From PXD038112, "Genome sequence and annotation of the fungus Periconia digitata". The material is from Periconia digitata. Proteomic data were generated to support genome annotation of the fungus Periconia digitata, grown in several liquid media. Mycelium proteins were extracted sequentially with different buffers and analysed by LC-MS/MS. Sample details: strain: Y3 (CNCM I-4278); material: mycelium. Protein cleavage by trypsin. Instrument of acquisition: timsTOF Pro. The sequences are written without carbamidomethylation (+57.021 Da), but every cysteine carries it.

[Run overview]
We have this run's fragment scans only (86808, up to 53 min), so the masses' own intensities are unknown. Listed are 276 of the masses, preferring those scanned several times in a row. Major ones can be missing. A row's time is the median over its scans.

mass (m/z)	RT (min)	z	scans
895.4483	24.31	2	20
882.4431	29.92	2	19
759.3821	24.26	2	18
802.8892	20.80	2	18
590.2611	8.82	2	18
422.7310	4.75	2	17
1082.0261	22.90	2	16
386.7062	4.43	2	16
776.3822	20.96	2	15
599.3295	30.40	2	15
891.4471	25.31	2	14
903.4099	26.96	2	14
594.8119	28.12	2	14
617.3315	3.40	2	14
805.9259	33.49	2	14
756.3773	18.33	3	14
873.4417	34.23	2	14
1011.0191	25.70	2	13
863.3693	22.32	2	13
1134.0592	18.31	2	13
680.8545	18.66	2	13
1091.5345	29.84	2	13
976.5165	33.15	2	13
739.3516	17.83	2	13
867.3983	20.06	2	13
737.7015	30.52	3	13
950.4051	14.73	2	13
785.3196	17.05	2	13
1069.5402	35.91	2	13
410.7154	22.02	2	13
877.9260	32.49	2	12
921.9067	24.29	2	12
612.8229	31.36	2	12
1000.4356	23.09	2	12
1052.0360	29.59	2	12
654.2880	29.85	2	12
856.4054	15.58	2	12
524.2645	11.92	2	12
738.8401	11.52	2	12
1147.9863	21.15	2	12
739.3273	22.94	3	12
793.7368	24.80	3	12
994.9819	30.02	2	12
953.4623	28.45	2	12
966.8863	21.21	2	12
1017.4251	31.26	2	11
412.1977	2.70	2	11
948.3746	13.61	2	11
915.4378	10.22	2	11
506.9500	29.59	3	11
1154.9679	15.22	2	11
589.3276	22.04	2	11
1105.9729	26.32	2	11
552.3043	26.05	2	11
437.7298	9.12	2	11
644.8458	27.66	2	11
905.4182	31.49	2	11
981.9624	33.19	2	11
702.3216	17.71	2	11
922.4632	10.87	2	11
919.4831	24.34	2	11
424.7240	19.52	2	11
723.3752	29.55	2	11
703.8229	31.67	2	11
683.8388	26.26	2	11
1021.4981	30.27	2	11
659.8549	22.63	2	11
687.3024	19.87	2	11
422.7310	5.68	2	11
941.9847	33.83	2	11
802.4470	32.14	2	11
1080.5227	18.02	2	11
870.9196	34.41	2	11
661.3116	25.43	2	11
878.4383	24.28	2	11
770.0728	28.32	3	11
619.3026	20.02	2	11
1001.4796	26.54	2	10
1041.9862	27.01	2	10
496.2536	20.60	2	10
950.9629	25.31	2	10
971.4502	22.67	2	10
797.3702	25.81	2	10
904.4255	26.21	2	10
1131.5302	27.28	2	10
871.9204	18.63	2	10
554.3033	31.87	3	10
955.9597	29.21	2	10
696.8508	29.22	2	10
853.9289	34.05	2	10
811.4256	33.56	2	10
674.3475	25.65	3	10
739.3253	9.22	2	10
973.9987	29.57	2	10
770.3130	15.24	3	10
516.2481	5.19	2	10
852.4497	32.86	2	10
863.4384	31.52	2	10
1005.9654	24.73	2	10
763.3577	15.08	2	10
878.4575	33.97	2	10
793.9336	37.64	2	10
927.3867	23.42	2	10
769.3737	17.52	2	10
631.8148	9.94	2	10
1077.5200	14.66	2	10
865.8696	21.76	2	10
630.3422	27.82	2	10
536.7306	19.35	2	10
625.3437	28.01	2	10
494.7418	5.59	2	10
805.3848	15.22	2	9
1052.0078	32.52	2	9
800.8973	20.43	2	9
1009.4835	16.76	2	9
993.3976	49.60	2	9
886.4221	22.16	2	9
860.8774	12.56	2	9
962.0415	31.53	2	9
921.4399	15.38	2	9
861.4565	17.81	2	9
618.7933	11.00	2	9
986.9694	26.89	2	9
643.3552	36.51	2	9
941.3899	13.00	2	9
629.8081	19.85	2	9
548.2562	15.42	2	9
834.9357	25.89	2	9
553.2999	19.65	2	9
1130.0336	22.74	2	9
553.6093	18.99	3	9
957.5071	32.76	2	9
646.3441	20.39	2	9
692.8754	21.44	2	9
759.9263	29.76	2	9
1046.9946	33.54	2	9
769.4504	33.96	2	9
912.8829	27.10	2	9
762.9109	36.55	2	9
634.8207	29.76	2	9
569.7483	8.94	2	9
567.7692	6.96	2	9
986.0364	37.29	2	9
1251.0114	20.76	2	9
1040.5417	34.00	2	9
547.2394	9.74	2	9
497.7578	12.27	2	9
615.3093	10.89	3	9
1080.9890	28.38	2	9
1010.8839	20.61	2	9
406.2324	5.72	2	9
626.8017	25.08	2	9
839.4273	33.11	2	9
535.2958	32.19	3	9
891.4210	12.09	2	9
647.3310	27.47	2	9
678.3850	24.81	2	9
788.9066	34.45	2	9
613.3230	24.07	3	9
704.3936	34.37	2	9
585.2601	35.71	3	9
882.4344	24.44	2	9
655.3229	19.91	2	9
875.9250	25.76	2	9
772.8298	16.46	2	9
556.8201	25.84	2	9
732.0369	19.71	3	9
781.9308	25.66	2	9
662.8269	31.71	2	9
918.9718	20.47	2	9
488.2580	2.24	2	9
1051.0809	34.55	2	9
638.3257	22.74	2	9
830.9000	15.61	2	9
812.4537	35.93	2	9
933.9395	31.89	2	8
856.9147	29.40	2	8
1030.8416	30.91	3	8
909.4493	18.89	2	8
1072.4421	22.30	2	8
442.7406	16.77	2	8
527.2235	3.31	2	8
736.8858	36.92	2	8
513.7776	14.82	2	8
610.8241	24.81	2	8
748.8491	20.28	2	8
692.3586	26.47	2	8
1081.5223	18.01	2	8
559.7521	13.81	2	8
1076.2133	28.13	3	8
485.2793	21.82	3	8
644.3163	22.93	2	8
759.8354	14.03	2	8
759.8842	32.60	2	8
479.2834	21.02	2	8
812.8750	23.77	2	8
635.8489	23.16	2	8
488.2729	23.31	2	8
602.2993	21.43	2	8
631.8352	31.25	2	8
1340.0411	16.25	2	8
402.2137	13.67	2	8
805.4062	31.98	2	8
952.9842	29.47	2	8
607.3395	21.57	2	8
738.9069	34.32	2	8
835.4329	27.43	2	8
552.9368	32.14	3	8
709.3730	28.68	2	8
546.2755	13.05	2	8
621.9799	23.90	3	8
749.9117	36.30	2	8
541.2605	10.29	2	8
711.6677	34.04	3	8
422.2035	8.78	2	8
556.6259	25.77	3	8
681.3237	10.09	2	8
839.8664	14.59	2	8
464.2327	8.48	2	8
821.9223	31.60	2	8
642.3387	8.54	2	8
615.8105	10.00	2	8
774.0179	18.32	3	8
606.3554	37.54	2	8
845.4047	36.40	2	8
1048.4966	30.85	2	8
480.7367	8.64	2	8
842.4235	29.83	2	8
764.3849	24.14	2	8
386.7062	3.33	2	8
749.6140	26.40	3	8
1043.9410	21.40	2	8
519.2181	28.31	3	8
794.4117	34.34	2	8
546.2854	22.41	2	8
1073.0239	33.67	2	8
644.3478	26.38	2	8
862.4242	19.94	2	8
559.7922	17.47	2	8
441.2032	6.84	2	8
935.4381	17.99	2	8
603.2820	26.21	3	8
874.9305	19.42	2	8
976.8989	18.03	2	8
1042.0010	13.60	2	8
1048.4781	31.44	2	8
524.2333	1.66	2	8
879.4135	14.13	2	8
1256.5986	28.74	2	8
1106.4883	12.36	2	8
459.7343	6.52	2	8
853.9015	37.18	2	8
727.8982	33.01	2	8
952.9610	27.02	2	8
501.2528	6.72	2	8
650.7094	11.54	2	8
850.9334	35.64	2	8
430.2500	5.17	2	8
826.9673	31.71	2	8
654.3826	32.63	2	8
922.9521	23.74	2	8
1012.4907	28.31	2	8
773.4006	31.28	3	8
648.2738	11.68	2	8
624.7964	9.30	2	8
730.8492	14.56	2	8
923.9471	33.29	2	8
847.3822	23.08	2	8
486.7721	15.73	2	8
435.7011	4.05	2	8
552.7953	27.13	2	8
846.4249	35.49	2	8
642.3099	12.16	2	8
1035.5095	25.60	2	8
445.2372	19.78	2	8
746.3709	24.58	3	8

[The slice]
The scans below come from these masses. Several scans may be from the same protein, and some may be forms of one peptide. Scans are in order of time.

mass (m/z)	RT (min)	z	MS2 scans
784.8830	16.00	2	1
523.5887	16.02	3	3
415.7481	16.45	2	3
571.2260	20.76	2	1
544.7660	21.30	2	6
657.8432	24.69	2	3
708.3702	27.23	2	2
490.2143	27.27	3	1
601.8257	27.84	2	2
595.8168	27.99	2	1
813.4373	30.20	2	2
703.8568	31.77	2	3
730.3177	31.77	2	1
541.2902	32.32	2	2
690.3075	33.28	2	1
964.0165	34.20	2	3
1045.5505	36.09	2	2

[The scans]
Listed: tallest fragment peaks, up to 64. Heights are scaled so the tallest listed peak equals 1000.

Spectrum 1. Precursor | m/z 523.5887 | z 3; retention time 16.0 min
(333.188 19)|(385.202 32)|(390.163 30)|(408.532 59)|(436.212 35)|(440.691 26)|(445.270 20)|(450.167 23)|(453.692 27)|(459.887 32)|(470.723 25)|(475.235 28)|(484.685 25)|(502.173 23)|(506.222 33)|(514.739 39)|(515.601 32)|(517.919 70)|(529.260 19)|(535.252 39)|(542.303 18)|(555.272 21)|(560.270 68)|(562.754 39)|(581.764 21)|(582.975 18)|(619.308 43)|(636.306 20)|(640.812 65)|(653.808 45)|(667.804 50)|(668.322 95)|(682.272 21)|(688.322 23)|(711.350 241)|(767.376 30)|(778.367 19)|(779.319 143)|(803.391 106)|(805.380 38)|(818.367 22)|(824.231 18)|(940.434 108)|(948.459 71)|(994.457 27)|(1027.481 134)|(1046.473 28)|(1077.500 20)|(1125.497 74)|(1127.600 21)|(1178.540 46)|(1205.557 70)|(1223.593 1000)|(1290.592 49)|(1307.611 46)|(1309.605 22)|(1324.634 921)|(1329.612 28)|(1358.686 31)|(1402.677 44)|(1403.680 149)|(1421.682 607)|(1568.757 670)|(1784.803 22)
Best match: FPTPVSHNEDLANK
How sure: almost certain
From: Ribosomal protein (PDIGIT_LOCUS1163, A0A9W4U2S2)
Identified fragments: 445.270 y4, 803.391 y7, 940.434 y8, 470.723 y8^2+, 1027.481 y9, 1223.593 y11, 1324.634 y12, 1421.682 y13, 711.350 y13^2+, 542.303 b5, 562.754 b10^2+, 619.308 b11^2+, 555.272 y10-17^2+, 1307.611 y12-17, 653.808 y12-18^2+, 1403.680 y13-18, 1290.592 b12-18, 517.919 parent-17^3+, 1568.757 parent

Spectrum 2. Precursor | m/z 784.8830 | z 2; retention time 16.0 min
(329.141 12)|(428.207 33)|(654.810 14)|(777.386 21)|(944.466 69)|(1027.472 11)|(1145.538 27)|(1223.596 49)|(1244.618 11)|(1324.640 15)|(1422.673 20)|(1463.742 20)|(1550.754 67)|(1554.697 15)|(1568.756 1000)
The same neutral mass as scan 1, in a different charge state and at about the same time. The peaks in common include scan 1's y9, y11 and y12.
Best match: FPTPVSHNEDLANK
How sure: highly likely
From: Ribosomal protein (PDIGIT_LOCUS1163, A0A9W4U2S2)
Identified fragments: 1027.472 y9, 1223.596 y11, 1324.640 y12, 654.810 b12^2+, 1568.756 parent

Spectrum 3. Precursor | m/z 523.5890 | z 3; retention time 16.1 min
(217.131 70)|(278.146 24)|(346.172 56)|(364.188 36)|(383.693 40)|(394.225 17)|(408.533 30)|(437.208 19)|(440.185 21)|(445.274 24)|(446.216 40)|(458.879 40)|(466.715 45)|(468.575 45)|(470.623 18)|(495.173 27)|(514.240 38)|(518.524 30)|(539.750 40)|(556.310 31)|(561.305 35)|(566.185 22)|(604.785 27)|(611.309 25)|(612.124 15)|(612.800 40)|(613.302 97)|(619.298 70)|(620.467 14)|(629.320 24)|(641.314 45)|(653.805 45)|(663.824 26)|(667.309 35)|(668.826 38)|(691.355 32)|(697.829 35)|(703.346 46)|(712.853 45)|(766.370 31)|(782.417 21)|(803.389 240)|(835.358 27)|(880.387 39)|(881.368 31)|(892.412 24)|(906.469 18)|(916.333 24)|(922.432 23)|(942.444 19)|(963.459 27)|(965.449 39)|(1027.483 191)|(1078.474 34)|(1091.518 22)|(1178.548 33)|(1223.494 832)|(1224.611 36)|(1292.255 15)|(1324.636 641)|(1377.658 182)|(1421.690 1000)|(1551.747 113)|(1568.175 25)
Same precursor as scan 1 and at about the same time. Recurring here: that scan's b11^2+, y4, y7, y9, y12 and y13.
Best match: FPTPVSHNEDLANK
How sure: almost certain
From: Ribosomal protein (PDIGIT_LOCUS1163, A0A9W4U2S2)
Identified fragments: 445.274 y4, 803.389 y7, 1027.483 y9, 514.240 y9^2+, 408.533 y11^3+, 1324.636 y12, 1421.690 y13, 346.172 b3, 629.320 b6, 766.370 b7, 383.693 b7^2+, 619.298 b11^2+, 922.432 y8-18, 653.805 y12-18^2+, 611.309 b6-18, 217.131 a2

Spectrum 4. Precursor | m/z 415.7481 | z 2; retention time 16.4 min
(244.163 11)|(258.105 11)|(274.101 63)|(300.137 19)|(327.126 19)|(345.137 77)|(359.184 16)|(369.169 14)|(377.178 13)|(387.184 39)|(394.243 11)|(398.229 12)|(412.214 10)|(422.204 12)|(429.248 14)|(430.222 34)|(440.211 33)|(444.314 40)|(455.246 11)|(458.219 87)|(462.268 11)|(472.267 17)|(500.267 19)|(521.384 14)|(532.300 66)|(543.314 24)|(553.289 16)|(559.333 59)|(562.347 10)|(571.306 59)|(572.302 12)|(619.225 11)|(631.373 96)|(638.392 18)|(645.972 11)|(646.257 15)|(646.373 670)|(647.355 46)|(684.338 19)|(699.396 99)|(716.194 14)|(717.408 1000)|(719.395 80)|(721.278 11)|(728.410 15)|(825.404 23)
Best match: IASDALIK
How sure: almost certain
From: Ribosomal protein (PDIGIT_LOCUS1163, A0A9W4U2S2)
Identified fragments: 444.314 y4, 646.373 y6, 717.408 y7, 387.184 b4, 458.219 b5, 571.306 b6, 699.396 y7-18, 369.169 b4-18, 440.211 b5-18, 553.289 b6-18, 244.163 a3, 274.101 int ASD, 345.137 int ASDA

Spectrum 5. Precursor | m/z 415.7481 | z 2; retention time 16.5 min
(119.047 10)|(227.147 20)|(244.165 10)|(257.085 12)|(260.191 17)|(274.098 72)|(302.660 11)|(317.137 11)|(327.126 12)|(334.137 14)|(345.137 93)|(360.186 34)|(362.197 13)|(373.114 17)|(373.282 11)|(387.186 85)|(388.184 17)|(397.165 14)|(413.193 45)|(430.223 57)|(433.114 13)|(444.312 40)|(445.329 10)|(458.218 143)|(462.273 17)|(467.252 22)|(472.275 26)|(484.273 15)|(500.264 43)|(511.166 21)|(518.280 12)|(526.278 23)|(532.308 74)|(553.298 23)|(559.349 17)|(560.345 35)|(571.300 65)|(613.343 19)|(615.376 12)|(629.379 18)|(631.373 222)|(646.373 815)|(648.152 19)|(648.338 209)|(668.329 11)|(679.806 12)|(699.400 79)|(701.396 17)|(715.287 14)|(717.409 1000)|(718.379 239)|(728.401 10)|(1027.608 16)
The same precursor as scan 4 and at about the same time. The peaks in common include that scan's b4, b5, b6, y4, y6 and y7.
Best match: IASDALIK
How sure: almost certain
From: Ribosomal protein (PDIGIT_LOCUS1163, A0A9W4U2S2)
Identified fragments: 260.191 y2, 373.282 y3, 444.312 y4, 559.349 y5, 646.373 y6, 717.409 y7, 387.186 b4, 458.218 b5, 571.300 b6, 699.400 y7-18, 553.298 b6-18, 244.165 a3, 345.137 int ASDA

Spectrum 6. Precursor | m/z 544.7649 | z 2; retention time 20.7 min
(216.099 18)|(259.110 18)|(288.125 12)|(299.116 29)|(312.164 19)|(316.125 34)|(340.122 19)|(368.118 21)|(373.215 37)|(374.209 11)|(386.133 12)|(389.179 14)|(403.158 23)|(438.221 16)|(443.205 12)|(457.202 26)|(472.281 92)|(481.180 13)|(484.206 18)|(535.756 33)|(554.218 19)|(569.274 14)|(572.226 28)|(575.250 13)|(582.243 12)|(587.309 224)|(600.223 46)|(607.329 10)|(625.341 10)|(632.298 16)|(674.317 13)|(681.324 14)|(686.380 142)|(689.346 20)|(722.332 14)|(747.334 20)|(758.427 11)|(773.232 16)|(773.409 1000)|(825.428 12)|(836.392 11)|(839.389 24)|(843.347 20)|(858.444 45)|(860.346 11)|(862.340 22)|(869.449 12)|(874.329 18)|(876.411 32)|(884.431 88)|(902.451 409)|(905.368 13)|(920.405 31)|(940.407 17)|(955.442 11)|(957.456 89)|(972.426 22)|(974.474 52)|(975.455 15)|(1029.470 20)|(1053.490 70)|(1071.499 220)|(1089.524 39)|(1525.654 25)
Best match: WESVDVTPR
How sure: almost certain
From: Isocitrate dehydrogenase [NAD] subunit 2, mitochondrial (PDIGIT_LOCUS154, A0A9W4XFY5)
Identified fragments: 373.215 y3, 472.281 y4, 587.309 y5, 686.380 y6, 773.409 y7, 902.451 y8, 316.125 b2, 403.158 b3, 884.431 y8-18, 535.756 parent-18^2+

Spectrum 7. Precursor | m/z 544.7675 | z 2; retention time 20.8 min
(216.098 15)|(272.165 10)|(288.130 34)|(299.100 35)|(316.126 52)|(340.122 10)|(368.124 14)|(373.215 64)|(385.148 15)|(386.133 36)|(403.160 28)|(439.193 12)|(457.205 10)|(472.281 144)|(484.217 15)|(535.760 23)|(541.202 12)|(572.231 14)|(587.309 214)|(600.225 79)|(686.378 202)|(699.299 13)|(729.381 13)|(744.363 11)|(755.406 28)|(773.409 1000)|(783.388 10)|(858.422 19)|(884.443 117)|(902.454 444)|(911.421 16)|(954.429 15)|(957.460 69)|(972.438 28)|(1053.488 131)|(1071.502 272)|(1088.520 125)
The same precursor as scan 6 and at about the same time. The peaks in common include that scan's b2, b3, y3, y4, y5, y6, y7 and y8.
Best match: WESVDVTPR
How sure: almost certain
From: Isocitrate dehydrogenase [NAD] subunit 2, mitochondrial (PDIGIT_LOCUS154, A0A9W4XFY5)
Identified fragments: 272.165 y2, 373.215 y3, 472.281 y4, 587.309 y5, 686.378 y6, 773.409 y7, 902.454 y8, 316.126 b2, 403.160 b3, 755.406 y7-18, 884.443 y8-18, 385.148 b3-18, 484.217 b4-18, 288.130 a2, 535.760 parent-18^2+, 1088.520 parent

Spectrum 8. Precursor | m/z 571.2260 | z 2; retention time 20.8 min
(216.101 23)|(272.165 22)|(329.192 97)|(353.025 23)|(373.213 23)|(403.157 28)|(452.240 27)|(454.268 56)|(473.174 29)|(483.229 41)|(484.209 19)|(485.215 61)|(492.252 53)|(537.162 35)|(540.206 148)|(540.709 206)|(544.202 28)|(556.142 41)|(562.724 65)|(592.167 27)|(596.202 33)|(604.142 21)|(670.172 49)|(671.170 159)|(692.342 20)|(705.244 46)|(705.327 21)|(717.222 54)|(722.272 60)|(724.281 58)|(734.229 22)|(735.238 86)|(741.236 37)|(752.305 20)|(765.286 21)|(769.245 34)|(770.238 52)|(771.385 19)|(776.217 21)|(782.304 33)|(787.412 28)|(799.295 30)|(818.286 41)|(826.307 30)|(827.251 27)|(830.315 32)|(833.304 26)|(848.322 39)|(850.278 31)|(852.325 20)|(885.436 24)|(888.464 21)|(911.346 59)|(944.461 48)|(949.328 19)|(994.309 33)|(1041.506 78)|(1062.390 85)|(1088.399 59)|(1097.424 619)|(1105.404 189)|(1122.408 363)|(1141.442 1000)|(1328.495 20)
Best match: no reliable match

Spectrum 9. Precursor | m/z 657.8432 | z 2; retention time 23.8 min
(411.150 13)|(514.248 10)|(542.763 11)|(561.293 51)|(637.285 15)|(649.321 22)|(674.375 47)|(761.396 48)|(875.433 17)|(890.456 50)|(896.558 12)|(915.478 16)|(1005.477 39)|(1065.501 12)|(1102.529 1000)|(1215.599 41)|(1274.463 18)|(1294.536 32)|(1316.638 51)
Best match: VIPDESIASVER
How sure: almost certain
From: Isocitrate dehydrogenase [NAD] subunit 2, mitochondrial (PDIGIT_LOCUS154, A0A9W4XFY5)
Identified fragments: 561.293 y5, 674.375 y6, 890.456 y8, 1005.477 y9, 1102.529 y10, 1215.599 y11, 542.763 y10-18^2+, 649.321 parent-17^2+

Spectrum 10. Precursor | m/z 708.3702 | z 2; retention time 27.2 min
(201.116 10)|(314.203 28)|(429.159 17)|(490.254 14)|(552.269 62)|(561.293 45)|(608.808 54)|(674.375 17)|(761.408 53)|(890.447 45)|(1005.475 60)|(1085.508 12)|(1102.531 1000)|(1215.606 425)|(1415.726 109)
Relative to scan 9, this peptide measures about 101.05 Da heavier. The peaks in common include scan 9's y5, y6, y8, y9, y10 and y11.
Best match: TVIPDESIASVER
How sure: almost certain
From: Isocitrate dehydrogenase [NAD] subunit 2, mitochondrial (PDIGIT_LOCUS154, A0A9W4XFY5)
Identified fragments: 490.254 y4, 561.293 y5, 674.375 y6, 761.408 y7, 890.447 y8, 1005.475 y9, 1102.531 y10, 1215.606 y11, 314.203 b3, 1085.508 y10-17, 1415.726 parent, 429.159 int PDES

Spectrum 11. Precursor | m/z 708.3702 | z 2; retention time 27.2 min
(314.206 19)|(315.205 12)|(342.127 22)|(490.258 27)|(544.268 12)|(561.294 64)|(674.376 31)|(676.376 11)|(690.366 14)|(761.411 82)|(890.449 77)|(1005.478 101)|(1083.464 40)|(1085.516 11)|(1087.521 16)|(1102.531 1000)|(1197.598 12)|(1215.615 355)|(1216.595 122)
The same precursor as scan 10 and at about the same time. Shared peaks include scan 10's y4, y5, y6, y7, y8, y9, y10 and y11.
Best match: TVIPDESIASVER
How sure: almost certain
From: Isocitrate dehydrogenase [NAD] subunit 2, mitochondrial (PDIGIT_LOCUS154, A0A9W4XFY5)
Identified fragments: 490.258 y4, 561.294 y5, 674.376 y6, 761.411 y7, 890.449 y8, 1005.478 y9, 1102.531 y10, 1215.615 y11, 314.206 b3, 544.268 y5-17, 1197.598 y11-18, 342.127 int PDE

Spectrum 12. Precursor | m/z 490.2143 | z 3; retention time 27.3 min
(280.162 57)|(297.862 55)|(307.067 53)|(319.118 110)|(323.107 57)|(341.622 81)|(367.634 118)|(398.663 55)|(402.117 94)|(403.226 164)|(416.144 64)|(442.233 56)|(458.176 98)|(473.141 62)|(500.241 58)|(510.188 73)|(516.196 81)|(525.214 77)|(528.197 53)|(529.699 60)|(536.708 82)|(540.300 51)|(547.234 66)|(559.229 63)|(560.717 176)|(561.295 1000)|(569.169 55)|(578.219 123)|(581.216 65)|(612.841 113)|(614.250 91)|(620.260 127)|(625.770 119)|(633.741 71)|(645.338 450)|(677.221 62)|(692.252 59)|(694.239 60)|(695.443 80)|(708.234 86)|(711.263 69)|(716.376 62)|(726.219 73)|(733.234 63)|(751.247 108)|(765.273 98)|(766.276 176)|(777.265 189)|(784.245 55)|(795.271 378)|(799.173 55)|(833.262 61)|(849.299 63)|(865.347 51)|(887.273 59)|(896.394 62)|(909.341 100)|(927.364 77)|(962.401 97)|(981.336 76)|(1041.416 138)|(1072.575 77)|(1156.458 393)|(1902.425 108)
Best match: TVIPDESIASVER with an iron(III) ion in place of three protons (+52.911 Da); the site is not settled
How sure: highly likely
From: Isocitrate dehydrogenase [NAD] subunit 2, mitochondrial (PDIGIT_LOCUS154, A0A9W4XFY5)
Identified fragments: 403.226 y3, 561.295 y5, 529.699 y9^2+, 578.219 y10^2+, 708.234 b6, 795.271 b7, 625.770 y11-18^2+, 777.265 b7-18

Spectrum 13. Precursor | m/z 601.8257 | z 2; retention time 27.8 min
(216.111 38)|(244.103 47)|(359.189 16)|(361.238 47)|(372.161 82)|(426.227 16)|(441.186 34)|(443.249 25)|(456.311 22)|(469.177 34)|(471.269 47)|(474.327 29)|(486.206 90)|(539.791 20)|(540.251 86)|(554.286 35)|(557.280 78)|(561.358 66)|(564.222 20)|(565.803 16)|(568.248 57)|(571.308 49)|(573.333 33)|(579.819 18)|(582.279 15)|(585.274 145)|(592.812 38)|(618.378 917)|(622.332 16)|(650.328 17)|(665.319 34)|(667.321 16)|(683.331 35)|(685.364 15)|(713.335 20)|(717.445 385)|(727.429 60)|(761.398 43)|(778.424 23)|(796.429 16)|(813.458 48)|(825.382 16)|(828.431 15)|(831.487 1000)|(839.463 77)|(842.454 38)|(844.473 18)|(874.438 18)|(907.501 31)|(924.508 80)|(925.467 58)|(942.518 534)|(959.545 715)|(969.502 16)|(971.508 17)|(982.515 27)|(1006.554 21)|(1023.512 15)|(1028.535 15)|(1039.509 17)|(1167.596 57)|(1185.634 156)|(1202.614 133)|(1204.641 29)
Best match: GWQNVGSLTIK
How sure: almost certain
From: Ribosomal protein (PDIGIT_LOCUS1163, A0A9W4U2S2)
Identified fragments: 361.238 y3, 474.327 y4, 561.358 y5, 618.378 y6, 717.445 y7, 831.487 y8, 959.545 y9, 244.103 b2, 372.161 b3, 486.206 b4, 585.274 b5, 456.311 y4-18, 942.518 y9-17, 471.269 y9-18^2+, 469.177 b4-17, 568.248 b5-17, 825.382 b8-17, 1039.509 b10-17, 216.111 a2, 557.280 a5, 359.189 int GSLT

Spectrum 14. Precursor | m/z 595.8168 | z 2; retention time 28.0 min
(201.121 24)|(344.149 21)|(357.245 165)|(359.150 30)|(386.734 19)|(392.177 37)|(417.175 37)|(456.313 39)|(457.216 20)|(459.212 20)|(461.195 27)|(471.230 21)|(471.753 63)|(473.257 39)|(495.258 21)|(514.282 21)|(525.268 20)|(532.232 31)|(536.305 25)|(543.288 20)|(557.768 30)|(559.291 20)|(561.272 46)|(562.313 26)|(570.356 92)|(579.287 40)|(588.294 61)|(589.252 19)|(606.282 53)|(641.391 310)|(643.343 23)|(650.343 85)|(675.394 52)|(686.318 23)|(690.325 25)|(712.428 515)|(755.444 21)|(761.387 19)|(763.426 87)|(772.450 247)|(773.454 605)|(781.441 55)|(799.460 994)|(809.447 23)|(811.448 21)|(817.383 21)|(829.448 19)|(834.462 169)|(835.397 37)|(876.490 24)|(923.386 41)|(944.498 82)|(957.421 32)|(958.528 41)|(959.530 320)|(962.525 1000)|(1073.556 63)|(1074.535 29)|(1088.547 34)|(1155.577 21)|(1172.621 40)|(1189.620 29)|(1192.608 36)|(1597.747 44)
Best match: DIYSAANVPIK
How sure: almost certain
From: Isocitrate dehydrogenase [NAD] subunit 2, mitochondrial (PDIGIT_LOCUS154, A0A9W4XFY5)
Identified fragments: 357.245 y3, 456.313 y4, 570.356 y5, 641.391 y6, 712.428 y7, 799.460 y8, 962.525 y9, 392.177 b3, 781.441 y8-18, 461.195 b4-18, 532.232 b5-18, 201.121 a2
Likely co-fragmented peptide: TEWPLTGGSIK [z=2] - 417.175 b3, 562.313 y6, 675.394 y7, 772.450 y8, 958.528 y9

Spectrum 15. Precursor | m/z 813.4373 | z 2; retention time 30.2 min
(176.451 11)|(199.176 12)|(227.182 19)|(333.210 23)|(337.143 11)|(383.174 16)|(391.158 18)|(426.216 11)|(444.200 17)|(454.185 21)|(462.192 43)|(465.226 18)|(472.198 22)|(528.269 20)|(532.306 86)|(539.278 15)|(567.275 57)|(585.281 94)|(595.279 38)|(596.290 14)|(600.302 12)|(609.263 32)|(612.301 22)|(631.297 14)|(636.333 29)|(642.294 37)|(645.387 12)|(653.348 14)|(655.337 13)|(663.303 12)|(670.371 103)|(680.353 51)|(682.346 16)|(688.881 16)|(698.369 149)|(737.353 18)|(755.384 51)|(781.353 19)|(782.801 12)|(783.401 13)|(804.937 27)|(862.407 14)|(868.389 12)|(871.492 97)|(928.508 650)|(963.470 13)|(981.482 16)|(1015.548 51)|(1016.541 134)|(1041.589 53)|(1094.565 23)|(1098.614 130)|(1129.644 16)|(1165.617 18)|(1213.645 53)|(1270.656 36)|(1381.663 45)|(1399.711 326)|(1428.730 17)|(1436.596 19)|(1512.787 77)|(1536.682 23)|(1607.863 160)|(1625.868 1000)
Best match: LIEGDGIGPEIAQSVK
How sure: almost certain
From: Isocitrate dehydrogenase [NAD] subunit 2, mitochondrial (PDIGIT_LOCUS154, A0A9W4XFY5)
Identified fragments: 333.210 y3, 532.306 y5, 645.387 y6, 871.492 y8, 928.508 y9, 1041.589 y10, 1098.614 y11, 1213.645 y12, 1270.656 y13, 1399.711 y14, 1512.787 y15, 528.269 b5, 585.281 b6, 698.369 b7, 755.384 b8, 981.482 b10, 1094.565 b11, 1165.617 b12, 567.275 b6-18, 680.353 b7-18, 963.470 b10-18, 670.371 a7, 804.937 parent-17^2+, 1625.868 parent, 539.278 int PEIAQ

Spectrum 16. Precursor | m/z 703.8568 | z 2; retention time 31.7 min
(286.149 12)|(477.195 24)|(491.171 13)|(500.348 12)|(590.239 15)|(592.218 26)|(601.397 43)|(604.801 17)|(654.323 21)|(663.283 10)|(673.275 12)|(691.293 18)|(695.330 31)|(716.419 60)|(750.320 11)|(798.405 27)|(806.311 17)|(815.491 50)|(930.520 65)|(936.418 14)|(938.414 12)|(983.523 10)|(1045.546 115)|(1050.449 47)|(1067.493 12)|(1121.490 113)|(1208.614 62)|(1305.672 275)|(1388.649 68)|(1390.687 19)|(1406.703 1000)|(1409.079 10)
Best match: TPYDDVDTVLIR
How sure: almost certain
From: Isocitrate dehydrogenase [NAD] subunit 2, mitochondrial (PDIGIT_LOCUS154, A0A9W4XFY5)
Identified fragments: 500.348 y4, 601.397 y5, 716.419 y6, 815.491 y7, 930.520 y8, 1045.546 y9, 1208.614 y10, 604.801 y10^2+, 1305.672 y11, 477.195 b4, 592.218 b5, 691.293 b6, 806.311 b7, 673.275 b6-18, 695.330 parent-17^2+, 1406.703 parent, 491.171 int PYDD, 590.239 int PYDDV

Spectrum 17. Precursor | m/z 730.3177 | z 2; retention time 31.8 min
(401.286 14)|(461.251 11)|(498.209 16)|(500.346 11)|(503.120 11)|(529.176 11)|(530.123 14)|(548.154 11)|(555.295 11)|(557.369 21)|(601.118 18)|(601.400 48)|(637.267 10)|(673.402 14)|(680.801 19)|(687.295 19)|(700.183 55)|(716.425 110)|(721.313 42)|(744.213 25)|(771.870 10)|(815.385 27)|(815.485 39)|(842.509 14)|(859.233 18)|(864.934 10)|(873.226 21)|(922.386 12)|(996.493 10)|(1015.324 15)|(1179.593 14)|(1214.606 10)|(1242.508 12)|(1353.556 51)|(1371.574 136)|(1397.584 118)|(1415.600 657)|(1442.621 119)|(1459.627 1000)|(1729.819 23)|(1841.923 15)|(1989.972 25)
Best match: TPYDDVDTVLIR + an iron(III) ion in place of three protons (+52.911 Da) (site open)
How sure: about even
From: Isocitrate dehydrogenase [NAD] subunit 2, mitochondrial (PDIGIT_LOCUS154, A0A9W4XFY5), if the peptide is right
Identified fragments: 401.286 y3, 500.346 y4, 601.400 y5, 716.425 y6, 815.485 y7, 744.213 b6, 859.233 b7, 721.313 parent-18^2+, 1459.627 parent

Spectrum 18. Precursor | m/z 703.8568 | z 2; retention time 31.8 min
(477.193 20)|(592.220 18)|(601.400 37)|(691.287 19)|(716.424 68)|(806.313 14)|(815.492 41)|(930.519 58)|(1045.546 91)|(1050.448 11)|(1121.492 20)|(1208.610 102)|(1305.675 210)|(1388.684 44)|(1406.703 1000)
Same precursor as scan 16 and at about the same time. Recurring here: scan 16's b6, b7, y5, y6, y7, y8, y9 and y10.
Best match: TPYDDVDTVLIR
How sure: almost certain
From: Isocitrate dehydrogenase [NAD] subunit 2, mitochondrial (PDIGIT_LOCUS154, A0A9W4XFY5)
Identified fragments: 601.400 y5, 716.424 y6, 815.492 y7, 930.519 y8, 1045.546 y9, 1208.610 y10, 477.193 b4, 592.220 b5, 691.287 b6, 806.313 b7, 1406.703 parent

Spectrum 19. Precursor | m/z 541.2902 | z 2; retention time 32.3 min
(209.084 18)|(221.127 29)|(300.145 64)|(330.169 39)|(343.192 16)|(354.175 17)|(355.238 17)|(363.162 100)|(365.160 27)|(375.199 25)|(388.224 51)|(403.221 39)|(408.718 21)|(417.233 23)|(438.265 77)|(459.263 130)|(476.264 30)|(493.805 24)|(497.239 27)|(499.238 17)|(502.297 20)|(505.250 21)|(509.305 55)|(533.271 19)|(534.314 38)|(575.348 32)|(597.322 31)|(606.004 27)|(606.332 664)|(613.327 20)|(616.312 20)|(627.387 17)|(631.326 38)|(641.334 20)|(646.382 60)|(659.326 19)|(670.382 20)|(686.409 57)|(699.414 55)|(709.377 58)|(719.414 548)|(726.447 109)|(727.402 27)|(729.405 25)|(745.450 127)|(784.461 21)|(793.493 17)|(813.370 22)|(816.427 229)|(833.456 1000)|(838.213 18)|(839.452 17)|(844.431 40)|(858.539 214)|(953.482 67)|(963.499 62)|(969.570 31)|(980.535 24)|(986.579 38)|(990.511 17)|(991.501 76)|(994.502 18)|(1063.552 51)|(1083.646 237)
Best match: TFNLFANVR
How sure: almost certain
From: Isocitrate dehydrogenase [NAD] subunit 2, mitochondrial (PDIGIT_LOCUS154, A0A9W4XFY5)
Identified fragments: 388.224 y3, 459.263 y4, 606.332 y5, 719.414 y6, 833.456 y7, 417.233 y7^2+, 980.535 y8, 363.162 b3, 816.427 y7-17, 408.718 y7-17^2+, 963.499 y8-17, 221.127 a2, 375.199 int FNL

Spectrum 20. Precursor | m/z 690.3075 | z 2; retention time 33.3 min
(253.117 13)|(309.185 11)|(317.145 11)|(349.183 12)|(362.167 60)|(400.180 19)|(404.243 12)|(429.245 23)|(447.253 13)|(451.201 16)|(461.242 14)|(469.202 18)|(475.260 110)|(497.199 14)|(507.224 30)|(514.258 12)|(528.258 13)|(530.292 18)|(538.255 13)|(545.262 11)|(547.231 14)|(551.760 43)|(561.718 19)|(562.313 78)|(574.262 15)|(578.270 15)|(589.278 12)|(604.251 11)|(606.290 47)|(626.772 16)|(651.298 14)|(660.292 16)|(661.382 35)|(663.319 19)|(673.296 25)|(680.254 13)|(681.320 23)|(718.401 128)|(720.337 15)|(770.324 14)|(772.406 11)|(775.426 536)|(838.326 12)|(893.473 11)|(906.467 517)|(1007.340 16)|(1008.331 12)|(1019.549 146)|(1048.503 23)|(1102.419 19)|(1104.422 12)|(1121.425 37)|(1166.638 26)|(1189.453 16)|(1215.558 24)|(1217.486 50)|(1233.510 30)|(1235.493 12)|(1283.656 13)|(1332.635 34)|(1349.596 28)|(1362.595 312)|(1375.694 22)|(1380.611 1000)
Best match: YDAFIASDALIK + an iron(III) ion in place of three protons (+52.911 Da) (site open)
How sure: less likely
From: Ribosomal protein (PDIGIT_LOCUS1163, A0A9W4U2S2), if the peptide is right
Identified fragments: 770.324 y7, 497.199 b4, 681.320 b6, 1007.340 b9, 1233.510 b11, 507.224 y9-17^2+, 663.319 b6-18, 1102.419 b10-18

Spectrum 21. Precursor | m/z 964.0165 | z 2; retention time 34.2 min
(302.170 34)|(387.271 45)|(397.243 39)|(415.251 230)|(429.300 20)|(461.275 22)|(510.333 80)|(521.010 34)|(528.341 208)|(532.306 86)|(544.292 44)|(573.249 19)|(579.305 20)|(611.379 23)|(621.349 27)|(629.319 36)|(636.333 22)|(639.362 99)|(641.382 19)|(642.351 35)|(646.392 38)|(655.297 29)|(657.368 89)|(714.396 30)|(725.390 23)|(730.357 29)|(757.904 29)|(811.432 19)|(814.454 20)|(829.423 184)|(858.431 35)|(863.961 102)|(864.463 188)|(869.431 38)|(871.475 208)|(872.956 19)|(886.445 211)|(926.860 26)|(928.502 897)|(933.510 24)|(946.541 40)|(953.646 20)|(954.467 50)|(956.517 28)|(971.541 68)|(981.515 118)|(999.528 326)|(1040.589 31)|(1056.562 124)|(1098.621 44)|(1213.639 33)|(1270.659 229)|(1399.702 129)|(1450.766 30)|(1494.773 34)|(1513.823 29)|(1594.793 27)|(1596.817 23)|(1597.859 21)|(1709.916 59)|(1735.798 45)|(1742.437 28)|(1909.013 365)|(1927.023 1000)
Against scan 15, this peptide measures about 301.16 Da heavier. Recurring here: scan 15's y5, y8, y9, y11, y12, y13 and y14. Shifted by that mass: scan 15's b5 to 829.423 (b8 here), b6 to 886.445 (b9 here), b7 to 999.528 (b10 here), b8 to 1056.562 (b11 here).
Best match: TVTLIEGDGIGPEIAQSVK
How sure: almost certain
From: Isocitrate dehydrogenase [NAD] subunit 2, mitochondrial (PDIGIT_LOCUS154, A0A9W4XFY5)
Identified fragments: 461.275 y4, 532.306 y5, 871.475 y8, 928.502 y9, 1098.621 y11, 1213.639 y12, 1270.659 y13, 1399.702 y14, 863.961 y17^2+, 302.170 b3, 415.251 b4, 528.341 b5, 714.396 b7, 829.423 b8, 886.445 b9, 999.528 b10, 1056.562 b11, 1494.773 y15-18, 1709.916 y17-17, 397.243 b4-18, 510.333 b5-18, 639.362 b6-18, 811.432 b8-18, 981.515 b10-18, 971.541 a10, 1927.023 parent, 864.463 y17^2+ 13C

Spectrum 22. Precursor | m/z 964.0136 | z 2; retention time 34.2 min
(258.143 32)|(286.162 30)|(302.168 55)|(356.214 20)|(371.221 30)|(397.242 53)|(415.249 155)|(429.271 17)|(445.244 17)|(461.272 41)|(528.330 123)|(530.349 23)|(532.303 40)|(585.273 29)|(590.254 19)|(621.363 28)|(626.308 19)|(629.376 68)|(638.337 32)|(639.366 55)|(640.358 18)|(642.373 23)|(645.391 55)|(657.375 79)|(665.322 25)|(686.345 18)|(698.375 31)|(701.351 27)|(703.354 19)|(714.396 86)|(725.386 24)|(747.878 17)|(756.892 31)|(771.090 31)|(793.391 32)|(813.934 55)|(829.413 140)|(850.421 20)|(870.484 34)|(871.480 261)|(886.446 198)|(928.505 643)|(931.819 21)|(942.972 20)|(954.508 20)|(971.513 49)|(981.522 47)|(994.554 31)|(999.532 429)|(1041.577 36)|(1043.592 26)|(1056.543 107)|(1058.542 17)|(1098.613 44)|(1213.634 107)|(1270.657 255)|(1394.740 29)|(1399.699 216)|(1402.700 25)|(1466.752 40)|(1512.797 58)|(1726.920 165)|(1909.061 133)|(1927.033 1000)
The same precursor as scan 21 and at about the same time. Shared peaks include that scan's y4, y5, y8, y9, y11, y12, y13 and y14.
Best match: TVTLIEGDGIGPEIAQSVK
How sure: almost certain
From: Isocitrate dehydrogenase [NAD] subunit 2, mitochondrial (PDIGIT_LOCUS154, A0A9W4XFY5)
Identified fragments: 461.272 y4, 532.303 y5, 645.391 y6, 871.480 y8, 928.505 y9, 1041.577 y10, 1098.613 y11, 1213.634 y12, 1270.657 y13, 1399.699 y14, 1512.797 y15, 756.892 y15^2+, 1726.920 y17, 302.168 b3, 415.249 b4, 528.330 b5, 657.375 b6, 714.396 b7, 829.413 b8, 886.446 b9, 999.532 b10, 1056.543 b11, 1466.752 b15, 747.878 y15-18^2+, 397.242 b4-18, 639.366 b6-18, 981.522 b10-18, 1927.033 parent, 356.214 int LIE, 626.308 int PEIAQS

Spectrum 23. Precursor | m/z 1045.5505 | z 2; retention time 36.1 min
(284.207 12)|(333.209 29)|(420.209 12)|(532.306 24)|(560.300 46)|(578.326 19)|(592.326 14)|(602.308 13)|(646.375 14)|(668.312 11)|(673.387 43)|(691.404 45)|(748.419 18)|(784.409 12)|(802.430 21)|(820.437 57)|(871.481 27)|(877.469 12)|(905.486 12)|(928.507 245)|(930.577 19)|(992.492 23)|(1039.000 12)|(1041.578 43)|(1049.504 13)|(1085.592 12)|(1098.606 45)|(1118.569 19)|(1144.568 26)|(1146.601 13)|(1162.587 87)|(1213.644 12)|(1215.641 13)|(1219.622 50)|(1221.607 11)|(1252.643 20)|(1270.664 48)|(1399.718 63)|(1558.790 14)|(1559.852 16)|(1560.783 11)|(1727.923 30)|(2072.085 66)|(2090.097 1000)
Compared with scan 21, the neutral mass is about 163.07 Da heavier. Shared peaks include scan 21's y5, y8, y9, y11, y12, y13 and y14. Shifted by that mass: that scan's b4 to 578.326 (b5 here), b5 to 691.404 (b6 here), b7 to 877.469 (b8 here), b8 to 992.492 (b9 here), b9 to 1049.504 (b10 here).
Best match: YTVTLIEGDGIGPEIAQSVK
How sure: almost certain
From: Isocitrate dehydrogenase [NAD] subunit 2, mitochondrial (PDIGIT_LOCUS154, A0A9W4XFY5)
Identified fragments: 333.209 y3, 532.306 y5, 871.481 y8, 928.507 y9, 1041.578 y10, 1098.606 y11, 1213.644 y12, 1270.664 y13, 1399.718 y14, 578.326 b5, 691.404 b6, 820.437 b7, 877.469 b8, 992.492 b9, 1049.504 b10, 1162.587 b11, 1219.622 b12, 1558.790 b15, 1252.643 y13-18, 560.300 b5-18, 673.387 b6-18, 802.430 b7-18, 1144.568 b11-18, 2090.097 parent

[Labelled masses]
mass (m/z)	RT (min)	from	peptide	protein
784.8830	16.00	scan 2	FPTPVSHNEDLANK	Ribosomal protein (A0A9W4U2S2)
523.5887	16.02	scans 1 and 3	FPTPVSHNEDLANK	Ribosomal protein (A0A9W4U2S2)
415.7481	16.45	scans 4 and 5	IASDALIK	Ribosomal protein (A0A9W4U2S2)
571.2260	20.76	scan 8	unknown	-
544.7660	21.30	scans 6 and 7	WESVDVTPR	Isocitrate dehydrogenase [NAD] subunit 2, mitochondrial (A0A9W4XFY5)
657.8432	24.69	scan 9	VIPDESIASVER	Isocitrate dehydrogenase [NAD] subunit 2, mitochondrial (A0A9W4XFY5)
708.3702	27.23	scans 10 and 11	TVIPDESIASVER	Isocitrate dehydrogenase [NAD] subunit 2, mitochondrial (A0A9W4XFY5)
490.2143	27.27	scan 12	TVIPDESIASVER with an iron(III) ion in place of three protons (+52.911 Da); the site is not settled	Isocitrate dehydrogenase [NAD] subunit 2, mitochondrial (A0A9W4XFY5)
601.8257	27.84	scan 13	GWQNVGSLTIK	Ribosomal protein (A0A9W4U2S2)
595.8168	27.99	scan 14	DIYSAANVPIK	Isocitrate dehydrogenase [NAD] subunit 2, mitochondrial (A0A9W4XFY5)
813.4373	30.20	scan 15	LIEGDGIGPEIAQSVK	Isocitrate dehydrogenase [NAD] subunit 2, mitochondrial (A0A9W4XFY5)
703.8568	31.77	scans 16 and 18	TPYDDVDTVLIR	Isocitrate dehydrogenase [NAD] subunit 2, mitochondrial (A0A9W4XFY5)
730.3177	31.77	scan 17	TPYDDVDTVLIR + an iron(III) ion in place of three protons (+52.911 Da) (site open) (only a guess)	Isocitrate dehydrogenase [NAD] subunit 2, mitochondrial (A0A9W4XFY5), if the peptide is right
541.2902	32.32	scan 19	TFNLFANVR	Isocitrate dehydrogenase [NAD] subunit 2, mitochondrial (A0A9W4XFY5)
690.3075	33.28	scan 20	YDAFIASDALIK + an iron(III) ion in place of three protons (+52.911 Da) (site open) (only a guess)	Ribosomal protein (A0A9W4U2S2), if the peptide is right
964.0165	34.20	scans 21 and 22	TVTLIEGDGIGPEIAQSVK	Isocitrate dehydrogenase [NAD] subunit 2, mitochondrial (A0A9W4XFY5)
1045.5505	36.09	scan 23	YTVTLIEGDGIGPEIAQSVK	Isocitrate dehydrogenase [NAD] subunit 2, mitochondrial (A0A9W4XFY5)

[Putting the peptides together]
- Scans 1, 2, 3, 4, 5 and 13: 3 peptides of Ribosomal protein (PDIGIT_LOCUS1163, A0A9W4U2S2). These scans cover residues 111-118, 134-147 and 197-207 of its 217 residues. Scan 20 may belong here too.
- Scans 6, 7, 9, 10, 11, 12, 14, 15, 16, 18, 19, 21, 22 and 23: 9 peptides of Isocitrate dehydrogenase [NAD] subunit 2, mitochondrial (PDIGIT_LOCUS154, A0A9W4XFY5). These scans cover residues 53-92, 98-110, 137-145 and 155-166 of its 384 residues. Scan 17 may belong here too.